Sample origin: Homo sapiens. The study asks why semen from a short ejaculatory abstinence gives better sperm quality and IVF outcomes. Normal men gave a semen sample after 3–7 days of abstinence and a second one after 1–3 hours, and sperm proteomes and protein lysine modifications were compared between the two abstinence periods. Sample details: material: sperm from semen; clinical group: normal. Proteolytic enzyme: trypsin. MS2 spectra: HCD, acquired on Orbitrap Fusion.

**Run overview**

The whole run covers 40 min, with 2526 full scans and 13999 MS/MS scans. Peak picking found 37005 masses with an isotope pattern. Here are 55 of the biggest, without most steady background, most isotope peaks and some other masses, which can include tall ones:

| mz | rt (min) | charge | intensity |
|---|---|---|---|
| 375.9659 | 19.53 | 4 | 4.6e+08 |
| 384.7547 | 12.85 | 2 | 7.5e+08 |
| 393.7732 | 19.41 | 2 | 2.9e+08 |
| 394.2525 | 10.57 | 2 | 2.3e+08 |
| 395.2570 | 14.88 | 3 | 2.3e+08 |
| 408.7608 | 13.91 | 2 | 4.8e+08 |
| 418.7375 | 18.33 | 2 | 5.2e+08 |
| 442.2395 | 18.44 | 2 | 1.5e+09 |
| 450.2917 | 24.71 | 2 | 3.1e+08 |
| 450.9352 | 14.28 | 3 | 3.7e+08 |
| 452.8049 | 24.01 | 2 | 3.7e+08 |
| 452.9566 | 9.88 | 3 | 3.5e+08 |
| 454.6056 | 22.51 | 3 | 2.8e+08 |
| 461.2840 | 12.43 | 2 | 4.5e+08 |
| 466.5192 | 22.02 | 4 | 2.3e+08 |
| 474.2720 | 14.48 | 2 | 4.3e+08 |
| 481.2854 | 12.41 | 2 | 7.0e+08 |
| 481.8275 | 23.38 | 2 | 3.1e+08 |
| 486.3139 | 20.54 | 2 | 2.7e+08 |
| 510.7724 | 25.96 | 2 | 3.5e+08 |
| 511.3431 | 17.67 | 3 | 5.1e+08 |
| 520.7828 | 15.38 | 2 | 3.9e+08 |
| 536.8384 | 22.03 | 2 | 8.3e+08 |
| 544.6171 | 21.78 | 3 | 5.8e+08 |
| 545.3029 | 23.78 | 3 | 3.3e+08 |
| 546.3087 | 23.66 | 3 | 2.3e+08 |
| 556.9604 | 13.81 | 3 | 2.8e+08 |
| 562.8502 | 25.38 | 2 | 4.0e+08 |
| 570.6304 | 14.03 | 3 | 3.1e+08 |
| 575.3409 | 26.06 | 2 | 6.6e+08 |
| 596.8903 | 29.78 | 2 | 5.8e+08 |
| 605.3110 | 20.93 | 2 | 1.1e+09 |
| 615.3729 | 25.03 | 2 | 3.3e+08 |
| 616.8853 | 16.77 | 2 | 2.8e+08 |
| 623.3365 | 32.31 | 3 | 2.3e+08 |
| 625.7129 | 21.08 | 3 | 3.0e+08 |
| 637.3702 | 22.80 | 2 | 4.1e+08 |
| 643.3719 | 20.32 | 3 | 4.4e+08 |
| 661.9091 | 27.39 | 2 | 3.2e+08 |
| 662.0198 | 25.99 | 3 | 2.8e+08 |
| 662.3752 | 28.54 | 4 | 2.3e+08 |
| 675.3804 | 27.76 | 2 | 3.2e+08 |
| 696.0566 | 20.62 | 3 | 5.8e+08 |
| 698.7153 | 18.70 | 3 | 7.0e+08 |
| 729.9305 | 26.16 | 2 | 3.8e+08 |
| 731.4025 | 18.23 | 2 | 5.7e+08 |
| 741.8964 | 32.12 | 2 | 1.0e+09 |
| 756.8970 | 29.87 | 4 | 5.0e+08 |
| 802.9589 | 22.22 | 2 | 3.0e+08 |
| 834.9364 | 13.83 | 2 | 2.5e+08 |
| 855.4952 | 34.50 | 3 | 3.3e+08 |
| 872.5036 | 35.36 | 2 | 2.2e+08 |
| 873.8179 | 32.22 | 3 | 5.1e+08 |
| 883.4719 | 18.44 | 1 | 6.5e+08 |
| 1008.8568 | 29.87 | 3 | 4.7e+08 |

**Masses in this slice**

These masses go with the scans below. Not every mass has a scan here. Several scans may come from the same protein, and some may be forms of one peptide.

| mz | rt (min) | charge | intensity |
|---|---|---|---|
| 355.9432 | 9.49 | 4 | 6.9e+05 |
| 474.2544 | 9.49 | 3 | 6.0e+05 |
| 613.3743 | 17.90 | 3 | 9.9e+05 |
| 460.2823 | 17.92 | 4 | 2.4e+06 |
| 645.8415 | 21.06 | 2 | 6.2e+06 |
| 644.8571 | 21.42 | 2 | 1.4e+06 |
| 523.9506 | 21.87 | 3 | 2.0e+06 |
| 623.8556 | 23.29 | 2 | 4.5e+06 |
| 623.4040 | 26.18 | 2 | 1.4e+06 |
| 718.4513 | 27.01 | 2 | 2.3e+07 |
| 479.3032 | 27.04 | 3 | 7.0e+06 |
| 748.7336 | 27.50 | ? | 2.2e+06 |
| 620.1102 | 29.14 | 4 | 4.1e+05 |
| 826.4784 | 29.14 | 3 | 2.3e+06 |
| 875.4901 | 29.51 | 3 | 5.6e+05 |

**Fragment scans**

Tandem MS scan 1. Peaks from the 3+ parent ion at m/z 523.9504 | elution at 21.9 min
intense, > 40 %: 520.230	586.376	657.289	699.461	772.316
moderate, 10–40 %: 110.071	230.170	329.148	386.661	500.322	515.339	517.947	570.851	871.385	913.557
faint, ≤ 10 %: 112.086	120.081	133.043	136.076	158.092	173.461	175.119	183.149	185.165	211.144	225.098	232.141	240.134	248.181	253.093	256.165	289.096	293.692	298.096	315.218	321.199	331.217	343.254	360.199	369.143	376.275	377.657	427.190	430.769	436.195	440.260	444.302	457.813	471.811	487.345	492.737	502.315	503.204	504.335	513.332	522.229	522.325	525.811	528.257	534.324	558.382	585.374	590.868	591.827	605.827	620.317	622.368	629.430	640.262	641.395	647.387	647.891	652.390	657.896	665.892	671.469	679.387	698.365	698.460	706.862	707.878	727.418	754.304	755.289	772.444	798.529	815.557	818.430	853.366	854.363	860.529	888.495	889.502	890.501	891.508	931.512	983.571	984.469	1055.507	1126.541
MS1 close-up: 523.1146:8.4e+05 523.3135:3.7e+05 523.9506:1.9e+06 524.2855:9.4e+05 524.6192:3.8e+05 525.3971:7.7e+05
Best hit: [+229.1629]-TLAALVDHC[+57.0215]QGR
Reliability: very high, 99%
Runners-up: -
From: Gamma-tubulin complex component 3 (TUBGCP3, Q96CW5)
Peak assignments: 110.07 immonium H; 112.09 immonium R-17; 133.04 immonium C(cam); 158.09 y1-17; 175.12 y1; 225.10 internal-DH-28; 230.17 whole tag; 232.14 y2; 253.09 internal-DH; 256.17 internal-LAA; 289.10 internal-C[+57.0215]Q; 298.10 internal-HC[+57.0215]; 329.15 y5(2+); 331.22 b1; 360.20 y3; 377.66 y6-18(2+); 386.66 y6(2+); 427.19 y7-18(2+); 436.20 y7(2+); 444.30 b2; 487.35 a3; 492.74 y8(2+); 503.20 y4-17; 515.34 b3; 517.95 p-18(3+); 520.23 y4; 525.81 b8(2+); 528.26 y9(2+); 558.38 a4; 586.38 b4; 605.83 b9(2+); 620.32 y11(2+); 640.26 y5-17; 657.29 y5; 671.47 a5; 698.37 b11(2+); 699.46 b5; 754.30 y6-18; 755.29 y6-17; 772.32 y6; 798.53 b6; 853.37 y7-18; 854.36 y7-17; 871.39 y7; 913.56 b7; 984.47 y8; 1055.51 y9; 1126.54 y10

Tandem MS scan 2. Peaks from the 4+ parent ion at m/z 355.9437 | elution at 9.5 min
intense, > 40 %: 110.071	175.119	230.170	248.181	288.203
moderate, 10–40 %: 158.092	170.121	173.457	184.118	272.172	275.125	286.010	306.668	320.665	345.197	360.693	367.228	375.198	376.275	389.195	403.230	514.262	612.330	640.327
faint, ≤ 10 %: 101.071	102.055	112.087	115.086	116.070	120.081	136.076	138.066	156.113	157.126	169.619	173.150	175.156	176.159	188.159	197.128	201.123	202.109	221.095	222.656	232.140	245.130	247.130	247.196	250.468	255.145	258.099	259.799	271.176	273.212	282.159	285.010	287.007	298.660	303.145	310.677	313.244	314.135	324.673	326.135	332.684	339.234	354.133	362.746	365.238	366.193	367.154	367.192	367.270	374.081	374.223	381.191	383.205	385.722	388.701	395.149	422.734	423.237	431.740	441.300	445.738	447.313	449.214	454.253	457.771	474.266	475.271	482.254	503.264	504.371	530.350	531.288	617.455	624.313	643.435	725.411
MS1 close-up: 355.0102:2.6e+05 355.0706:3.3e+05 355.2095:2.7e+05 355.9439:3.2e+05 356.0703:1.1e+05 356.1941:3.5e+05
Best hit: [+229.1629]-HHSGEIQDLR
Reliability: very high, 99%
Runners-up: -
From: SUN domain-containing protein 5 (SUN5, Q8TC36)
Peak assignments: 101.07 immonium Q; 102.06 immonium E; 110.07 immonium H; 112.09 immonium R-17; 158.09 y1-17; 175.12 y1; 184.12 b1(2+); 230.17 whole tag; 259.80 b5(3+); 271.18 y2-17; 288.20 y2; 324.67 b4(2+); 339.23 a1; 367.23 b1; 389.20 b5(2+); 403.23 y3; 445.74 b6(2+); 514.26 y4-17; 531.29 y4

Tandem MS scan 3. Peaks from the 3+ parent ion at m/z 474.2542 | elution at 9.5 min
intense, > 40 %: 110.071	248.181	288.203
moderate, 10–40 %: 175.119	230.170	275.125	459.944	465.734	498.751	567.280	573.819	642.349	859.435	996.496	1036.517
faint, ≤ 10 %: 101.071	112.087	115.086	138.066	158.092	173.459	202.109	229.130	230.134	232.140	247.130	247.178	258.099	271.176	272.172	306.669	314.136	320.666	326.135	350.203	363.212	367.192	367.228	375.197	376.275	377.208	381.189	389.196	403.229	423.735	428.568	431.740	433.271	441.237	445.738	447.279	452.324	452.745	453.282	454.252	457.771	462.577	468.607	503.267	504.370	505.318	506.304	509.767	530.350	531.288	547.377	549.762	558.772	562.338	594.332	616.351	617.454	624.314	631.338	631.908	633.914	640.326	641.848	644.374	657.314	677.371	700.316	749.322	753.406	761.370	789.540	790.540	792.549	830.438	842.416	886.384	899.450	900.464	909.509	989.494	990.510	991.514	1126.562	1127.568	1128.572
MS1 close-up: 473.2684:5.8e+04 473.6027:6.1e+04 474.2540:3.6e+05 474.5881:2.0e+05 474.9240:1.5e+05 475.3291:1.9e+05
Same neutral mass as scan 2, in a different charge state and at about the same time. The peaks in common include scan 2's b1, b5(2+), b6(2+), y1, y2, y3 and y4.
Best hit: [+229.1629]-HHSGEIQDLR
Reliability: very high, 99%
Runners-up: -
From: SUN domain-containing protein 5 (SUN5, Q8TC36)
Peak assignments: 101.07 immonium Q; 110.07 immonium H; 112.09 immonium R-17; 158.09 y1-17; 175.12 y1; 230.17 whole tag; 271.18 y2-17; 288.20 y2; 367.23 b1; 389.20 b5(2+); 403.23 y3; 445.74 b6(2+); 509.77 b7(2+); 531.29 y4; 558.77 b8-17(2+); 567.28 b8(2+); 644.37 y5; 830.44 y7; 899.45 y8-18; 1036.52 y9-18

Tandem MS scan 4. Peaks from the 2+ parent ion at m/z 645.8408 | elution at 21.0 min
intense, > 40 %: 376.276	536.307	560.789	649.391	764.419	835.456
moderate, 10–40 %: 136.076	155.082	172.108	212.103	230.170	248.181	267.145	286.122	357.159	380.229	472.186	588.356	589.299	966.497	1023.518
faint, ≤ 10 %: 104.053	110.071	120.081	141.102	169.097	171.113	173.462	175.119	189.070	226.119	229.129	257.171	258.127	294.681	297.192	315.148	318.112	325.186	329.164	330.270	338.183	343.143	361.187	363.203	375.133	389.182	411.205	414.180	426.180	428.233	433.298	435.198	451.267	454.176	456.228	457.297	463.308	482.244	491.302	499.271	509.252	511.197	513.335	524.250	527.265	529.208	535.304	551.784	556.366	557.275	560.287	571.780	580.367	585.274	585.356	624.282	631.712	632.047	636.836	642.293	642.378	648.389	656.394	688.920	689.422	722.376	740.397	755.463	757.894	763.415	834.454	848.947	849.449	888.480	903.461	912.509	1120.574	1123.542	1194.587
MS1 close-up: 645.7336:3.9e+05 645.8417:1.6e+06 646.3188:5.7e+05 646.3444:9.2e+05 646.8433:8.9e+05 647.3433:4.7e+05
Best hit: LGPGMADIC[+57.0215]K[+229.1629]
Reliability: very high, 99%
Runners-up: -
From: Prosaposin (PSAP, P07602)
Peak assignments: 104.05 immonium M; 155.08 internal-GP; 171.11 b2; 189.07 internal-GM; 212.10 internal-GPG; 230.17 whole tag; 286.12 internal-PGM; 297.19 a4; 318.11 internal-MAD; 325.19 b4; 343.14 internal-GPGM; 357.16 internal-PGMA; 375.13 internal-GMAD; 376.28 y1; 428.23 a5; 456.23 b5; 472.19 internal-PGMAD; 499.27 a6; 509.25 b6-18; 527.27 b6; 536.31 y2; 551.78 y8-18(2+); 560.79 y8(2+); 585.27 internal-PGMADI; 589.30 y9(2+); 624.28 b7-18; 636.84 p-18(2+); 642.29 b7; 649.39 y3; 764.42 y4; 835.46 y5; 966.50 y6; 1023.52 y7; 1120.57 y8

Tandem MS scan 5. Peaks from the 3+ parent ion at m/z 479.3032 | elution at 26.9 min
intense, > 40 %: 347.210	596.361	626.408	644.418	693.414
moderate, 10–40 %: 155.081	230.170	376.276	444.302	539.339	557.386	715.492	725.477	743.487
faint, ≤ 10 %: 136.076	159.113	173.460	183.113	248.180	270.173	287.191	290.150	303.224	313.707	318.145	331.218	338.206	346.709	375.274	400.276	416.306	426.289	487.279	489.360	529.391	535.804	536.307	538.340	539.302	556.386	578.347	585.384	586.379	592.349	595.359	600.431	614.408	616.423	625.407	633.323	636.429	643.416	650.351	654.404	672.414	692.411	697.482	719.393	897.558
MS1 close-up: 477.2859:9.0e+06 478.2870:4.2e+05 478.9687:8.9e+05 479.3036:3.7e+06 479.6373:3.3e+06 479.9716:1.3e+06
Best hit: [+229.1629]-TLLSVPGYK[+229.1629]
Reliability: very high, 99%
Runners-up: -
From: Valine--tRNA ligase (VARS1, P26640)
Peak assignments: 136.08 immonium Y; 155.08 internal-PG; 230.17 whole tag; 270.17 y2(2+); 303.22 a1; 318.15 internal-PGY; 331.22 b1; 347.21 y4(2+); 376.28 y1; 416.31 a2; 426.29 b2-18; 444.30 b2; 529.39 a3; 539.34 y2; 557.39 b3; 578.35 y3-18; 596.36 y3; 616.42 a4; 626.41 b4-18; 644.42 b4; 693.41 y4; 715.49 a5; 725.48 b5-18; 743.49 b5; 897.56 b7

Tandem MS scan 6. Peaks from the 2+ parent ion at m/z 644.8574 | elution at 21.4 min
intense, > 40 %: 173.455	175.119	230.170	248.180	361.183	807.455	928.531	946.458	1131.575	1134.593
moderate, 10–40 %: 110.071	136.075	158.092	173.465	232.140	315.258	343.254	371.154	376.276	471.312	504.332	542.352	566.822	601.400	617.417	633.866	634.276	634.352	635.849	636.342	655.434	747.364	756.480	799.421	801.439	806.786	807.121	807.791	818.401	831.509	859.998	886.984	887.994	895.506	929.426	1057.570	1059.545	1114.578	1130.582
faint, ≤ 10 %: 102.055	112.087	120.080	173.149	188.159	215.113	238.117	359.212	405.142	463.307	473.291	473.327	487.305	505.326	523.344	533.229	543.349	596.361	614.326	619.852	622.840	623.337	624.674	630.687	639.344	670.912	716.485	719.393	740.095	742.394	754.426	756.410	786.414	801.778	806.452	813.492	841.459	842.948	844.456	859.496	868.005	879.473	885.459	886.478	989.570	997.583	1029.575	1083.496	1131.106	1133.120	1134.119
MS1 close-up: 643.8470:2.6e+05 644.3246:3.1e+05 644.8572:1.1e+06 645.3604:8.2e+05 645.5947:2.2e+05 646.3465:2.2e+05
Best hit: [+229.1629]-LQALTGN[+0.9840]EGR
Reliability: very high, 99%
Runners-up: -
From: Anamorsin (CIAPIN1, Q6FI81)
Peak assignments: 102.06 immonium E; 112.09 immonium R-17; 158.09 y1-17; 175.12 y1; 215.11 y2-17; 230.17 whole tag; 232.14 y2; 315.26 a1; 343.25 b1; 361.18 y3; 471.31 b2; 533.23 y5; 542.35 b3; 634.28 y6; 635.85 p-18(2+); 636.34 p-17(2+); 655.43 b4; 747.36 y7; 756.48 b5; 818.40 y8; 928.53 b7; 929.43 y9-17; 946.46 y9; 1029.58 a8; 1057.57 b8

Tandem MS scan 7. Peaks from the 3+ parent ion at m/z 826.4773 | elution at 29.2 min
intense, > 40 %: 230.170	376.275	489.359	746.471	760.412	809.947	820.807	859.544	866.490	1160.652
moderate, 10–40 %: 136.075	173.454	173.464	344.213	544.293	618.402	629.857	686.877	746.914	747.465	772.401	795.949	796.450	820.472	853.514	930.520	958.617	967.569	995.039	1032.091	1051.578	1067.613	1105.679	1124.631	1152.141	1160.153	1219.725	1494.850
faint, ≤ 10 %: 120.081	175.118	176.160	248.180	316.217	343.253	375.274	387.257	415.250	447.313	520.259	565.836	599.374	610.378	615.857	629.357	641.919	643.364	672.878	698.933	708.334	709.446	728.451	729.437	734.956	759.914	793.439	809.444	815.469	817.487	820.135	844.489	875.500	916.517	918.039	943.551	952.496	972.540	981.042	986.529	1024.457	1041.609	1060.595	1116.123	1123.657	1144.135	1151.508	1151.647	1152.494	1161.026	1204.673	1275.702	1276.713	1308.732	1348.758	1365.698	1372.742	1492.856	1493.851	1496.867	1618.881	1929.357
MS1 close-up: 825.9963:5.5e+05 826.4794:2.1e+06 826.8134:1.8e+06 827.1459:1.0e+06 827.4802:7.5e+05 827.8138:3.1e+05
Best hit: [+229.1629]-NAEVEK[+229.1629]ENFVIQELK[+229.1629]
Reliability: very high, 99%
Runners-up: -
From: Dynein regulatory complex protein 10 (IQCD, Q96DY2)
Peak assignments: 120.08 immonium F; 230.17 whole tag; 316.22 a1; 344.21 b1; 376.28 y1; 387.26 a2; 415.25 b2; 489.36 y2; 544.29 b3; 618.40 y3; 629.86 b7(2+); 643.36 b4; 686.88 b8(2+); 728.45 y4-18; 729.44 y4-17; 760.41 b9(2+); 772.40 b5; 809.95 b10(2+); 820.47 p-18(3+); 820.81 p-17(3+); 853.51 y10(2+); 859.54 y5; 866.49 b11(2+); 918.04 y11(2+); 930.52 b12(2+); 958.62 y6; 967.57 y12(2+); 986.53 b13-17(2+); 995.04 b13(2+); 1032.09 y13(2+); 1051.58 b14(2+); 1067.61 y14(2+); 1105.68 y7; 1219.73 y8; 1348.76 y9; 1372.74 b8; 1618.88 b10

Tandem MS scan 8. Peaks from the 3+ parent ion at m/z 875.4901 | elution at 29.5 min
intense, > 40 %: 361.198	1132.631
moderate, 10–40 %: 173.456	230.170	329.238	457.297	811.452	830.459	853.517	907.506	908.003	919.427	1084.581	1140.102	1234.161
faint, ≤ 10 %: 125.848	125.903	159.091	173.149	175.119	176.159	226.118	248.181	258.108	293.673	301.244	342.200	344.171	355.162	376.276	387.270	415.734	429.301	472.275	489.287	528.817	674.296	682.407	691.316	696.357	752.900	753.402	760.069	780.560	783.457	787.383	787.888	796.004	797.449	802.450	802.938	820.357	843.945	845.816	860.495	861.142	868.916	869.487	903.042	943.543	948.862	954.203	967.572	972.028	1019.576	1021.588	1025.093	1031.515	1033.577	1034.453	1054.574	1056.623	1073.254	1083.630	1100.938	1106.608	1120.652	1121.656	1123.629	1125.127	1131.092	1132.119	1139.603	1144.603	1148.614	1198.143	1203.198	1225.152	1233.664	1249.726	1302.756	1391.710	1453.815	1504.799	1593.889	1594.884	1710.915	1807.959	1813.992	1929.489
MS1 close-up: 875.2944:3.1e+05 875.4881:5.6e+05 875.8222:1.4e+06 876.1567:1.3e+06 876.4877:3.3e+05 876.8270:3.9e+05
Best hit: [+229.1629]-VQPQEPLVLK[+229.1629]DVENTDWR
Reliability: very high, 99%
Runners-up: -
From: Kunitz-type protease inhibitor 1 (SPINT1, O43278)
Peak assignments: 159.09 immonium W; 175.12 y1; 226.12 internal-QP; 230.17 whole tag; 258.11 internal-QE; 301.24 a1; 329.24 b1; 344.17 y2-17; 355.16 internal-PQE; 361.20 y2; 429.30 a2; 457.30 b2; 674.30 y5-17; 682.41 b4; 691.32 y5; 696.36 y9(2+); 752.90 y10(2+); 753.40 y10(2+) iso1; 780.56 internal-PLVLK[+229.1629]; 783.46 a5; 796.00 b10(2+); 811.45 b5; 820.36 y6; 853.52 b11(2+); 869.49 p-18(3+); 907.51 y13(2+); 908.00 y13(2+) iso1; 919.43 y7; 967.57 b13(2+); 972.03 y14(2+); 1021.59 b7; 1034.45 y8; 1084.58 y16(2+); 1120.65 b8; 1121.66 b8 iso1; 1123.63 b16-18(2+); 1132.63 b16(2+); 1139.60 y17-18(2+); 1140.10 y17-17(2+); 1148.61 y17(2+); 1391.71 y9; 1504.80 y10; 1813.99 y13

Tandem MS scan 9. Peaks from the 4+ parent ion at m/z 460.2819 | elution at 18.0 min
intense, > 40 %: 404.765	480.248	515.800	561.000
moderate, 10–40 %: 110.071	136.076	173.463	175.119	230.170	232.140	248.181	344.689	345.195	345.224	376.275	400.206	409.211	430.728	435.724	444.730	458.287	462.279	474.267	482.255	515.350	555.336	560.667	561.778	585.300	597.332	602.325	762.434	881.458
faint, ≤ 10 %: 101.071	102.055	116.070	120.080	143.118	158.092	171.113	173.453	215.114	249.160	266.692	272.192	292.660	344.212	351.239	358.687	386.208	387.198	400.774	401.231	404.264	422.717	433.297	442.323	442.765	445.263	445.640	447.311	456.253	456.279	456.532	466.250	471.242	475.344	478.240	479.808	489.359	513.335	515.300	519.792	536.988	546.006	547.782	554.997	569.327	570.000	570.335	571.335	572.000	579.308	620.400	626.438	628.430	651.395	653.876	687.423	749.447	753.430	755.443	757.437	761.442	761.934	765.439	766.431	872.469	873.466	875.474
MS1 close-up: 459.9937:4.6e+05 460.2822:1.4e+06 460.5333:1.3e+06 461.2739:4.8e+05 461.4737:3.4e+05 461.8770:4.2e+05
Best hit: [+229.1629]-NK[+229.1629]VDDYIK[+229.1629]R
Reliability: very high, 99%
Runners-up: -
From: NEDD8-conjugating enzyme UBE2F (UBE2F, Q969M7)
Peak assignments: 136.08 immonium Y; 158.09 y1-17; 175.12 y1; 230.17 whole tag; 266.69 y2(2+); 344.21 b1; 351.24 b2(2+); 400.77 b3(2+); 404.77 y4(2+); 458.29 b4(2+); 462.28 y5(2+); 515.35 y2-17; 515.80 b5(2+); 519.79 y6(2+); 555.34 b8(3+); 569.33 y7(2+); 597.33 b6(2+); 628.43 y3-17; 653.88 b7(2+)
Probable co-eluting peptide: [+229.1629]-DHPHTAAYLQELGR (4+), giving 232.14 y2; 345.22 y3; 474.27 y4; 482.26 b2; 579.31 b3; 602.33 y5

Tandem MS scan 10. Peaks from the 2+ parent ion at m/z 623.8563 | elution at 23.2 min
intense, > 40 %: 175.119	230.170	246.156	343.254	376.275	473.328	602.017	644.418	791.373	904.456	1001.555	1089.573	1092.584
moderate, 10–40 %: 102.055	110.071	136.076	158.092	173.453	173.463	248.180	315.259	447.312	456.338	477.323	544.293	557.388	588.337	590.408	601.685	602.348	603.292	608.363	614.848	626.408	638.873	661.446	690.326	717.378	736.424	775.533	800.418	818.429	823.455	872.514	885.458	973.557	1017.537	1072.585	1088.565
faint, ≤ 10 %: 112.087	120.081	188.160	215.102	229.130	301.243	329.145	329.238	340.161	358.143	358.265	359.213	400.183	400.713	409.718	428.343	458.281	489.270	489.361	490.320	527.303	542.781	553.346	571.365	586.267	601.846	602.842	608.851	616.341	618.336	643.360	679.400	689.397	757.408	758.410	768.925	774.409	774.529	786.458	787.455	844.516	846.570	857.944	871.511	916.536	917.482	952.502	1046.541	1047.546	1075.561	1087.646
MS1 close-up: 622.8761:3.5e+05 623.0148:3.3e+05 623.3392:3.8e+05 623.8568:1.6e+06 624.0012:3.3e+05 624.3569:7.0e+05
Best hit: [+229.1629]-LLTSPMEAR
Reliability: very high, 99%
Runners-up: -
From: Dynein regulatory complex protein 10 (IQCD, Q96DY2)
Peak assignments: 102.06 immonium E; 112.09 immonium R-17; 158.09 y1-17; 175.12 y1; 229.13 y2-17; 230.17 whole tag; 246.16 y2; 315.26 a1; 343.25 b1; 358.14 internal-PME; 428.34 a2; 456.34 b2; 557.39 b3; 586.27 y5-17; 603.29 y5; 614.85 p-18(2+); 626.41 b4-18; 644.42 b4; 690.33 y6; 791.37 y7; 844.52 a6; 872.51 b6; 904.46 y8; 973.56 a7; 1001.56 b7; 1072.59 b8
Probable co-eluting peptide: [+229.1629]-VC[+57.0215]VETVESGAMTK[+229.1629] (3+), giving 376.28 y1; 477.32 y2; 489.27 b2; 588.34 b3; 608.36 y3; 679.40 y4; 717.38 b4; 736.42 y5; 818.43 b5; 823.46 y6; 952.50 y7; 1046.54 b7

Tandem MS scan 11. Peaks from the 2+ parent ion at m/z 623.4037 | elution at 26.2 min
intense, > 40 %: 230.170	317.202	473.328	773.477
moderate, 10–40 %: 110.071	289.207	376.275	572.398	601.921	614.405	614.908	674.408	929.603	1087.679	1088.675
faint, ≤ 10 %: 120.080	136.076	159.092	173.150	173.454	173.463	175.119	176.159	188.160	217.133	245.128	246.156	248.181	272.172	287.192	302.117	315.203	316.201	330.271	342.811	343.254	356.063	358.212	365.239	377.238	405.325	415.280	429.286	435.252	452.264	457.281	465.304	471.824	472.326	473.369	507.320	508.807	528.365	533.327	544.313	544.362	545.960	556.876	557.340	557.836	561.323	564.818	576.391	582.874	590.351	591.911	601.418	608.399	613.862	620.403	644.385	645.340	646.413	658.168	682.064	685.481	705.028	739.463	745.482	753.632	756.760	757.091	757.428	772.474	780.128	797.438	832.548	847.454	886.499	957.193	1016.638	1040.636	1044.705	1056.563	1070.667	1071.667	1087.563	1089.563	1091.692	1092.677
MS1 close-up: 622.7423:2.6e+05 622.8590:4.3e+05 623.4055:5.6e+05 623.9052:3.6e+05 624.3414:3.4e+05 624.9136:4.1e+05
Best hit: [+229.1629]-SPFLVPK[+229.1629]
Reliability: very high, 99%
Runners-up: -
From: Nucleoside diphosphate phosphatase ENTPD5 (ENTPD5, O75356)
Peak assignments: 120.08 immonium F; 217.13 internal-PF-28; 230.17 whole tag; 245.13 internal-PF; 289.21 a1; 317.20 b1; 358.21 internal-PFL; 376.28 y1; 457.28 internal-PFLV; 465.30 y6(2+); 473.33 y2; 533.33 a3; 561.32 b3; 572.40 y3; 646.41 a4; 674.41 b4; 685.48 y4; 745.48 a5; 773.48 b5; 832.55 y5; 929.60 y6

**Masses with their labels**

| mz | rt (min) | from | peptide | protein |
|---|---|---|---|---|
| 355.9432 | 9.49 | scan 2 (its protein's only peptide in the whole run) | [+229.1629]-HHSGEIQDLR | SUN5 (rests on one peptide) |
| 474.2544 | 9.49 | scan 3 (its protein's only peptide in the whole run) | [+229.1629]-HHSGEIQDLR | SUN5 (rests on one peptide) |
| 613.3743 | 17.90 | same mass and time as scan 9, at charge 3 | [+229.1629]-NK[+229.1629]VDDYIK[+229.1629]R | UBE2F |
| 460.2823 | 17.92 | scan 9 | [+229.1629]-NK[+229.1629]VDDYIK[+229.1629]R | UBE2F |
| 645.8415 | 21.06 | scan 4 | LGPGMADIC[+57.0215]K[+229.1629] | PSAP |
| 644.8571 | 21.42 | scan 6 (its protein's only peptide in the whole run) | [+229.1629]-LQALTGN[+0.9840]EGR | CIAPIN1 (rests on one peptide) |
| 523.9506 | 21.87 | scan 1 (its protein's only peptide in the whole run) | [+229.1629]-TLAALVDHC[+57.0215]QGR | TUBGCP3 (rests on one peptide) |
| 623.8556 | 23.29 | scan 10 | [+229.1629]-LLTSPMEAR | IQCD |
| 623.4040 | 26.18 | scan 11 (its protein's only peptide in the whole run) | [+229.1629]-SPFLVPK[+229.1629] | ENTPD5 (rests on one peptide) |
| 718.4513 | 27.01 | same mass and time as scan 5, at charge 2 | [+229.1629]-TLLSVPGYK[+229.1629] | VARS1 |
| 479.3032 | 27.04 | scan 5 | [+229.1629]-TLLSVPGYK[+229.1629] | VARS1 |
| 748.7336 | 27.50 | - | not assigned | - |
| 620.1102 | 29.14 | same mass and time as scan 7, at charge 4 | [+229.1629]-NAEVEK[+229.1629]ENFVIQELK[+229.1629] | IQCD |
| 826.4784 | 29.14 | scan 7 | [+229.1629]-NAEVEK[+229.1629]ENFVIQELK[+229.1629] | IQCD |
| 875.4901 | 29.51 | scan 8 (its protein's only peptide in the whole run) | [+229.1629]-VQPQEPLVLK[+229.1629]DVENTDWR | SPINT1 (rests on one peptide) |

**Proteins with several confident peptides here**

- Scans 7 and 10: 2 peptides of Dynein regulatory complex protein 10 (IQCD, Q96DY2). These scans cover residues 198-206 and 241-255 of its 449 residues.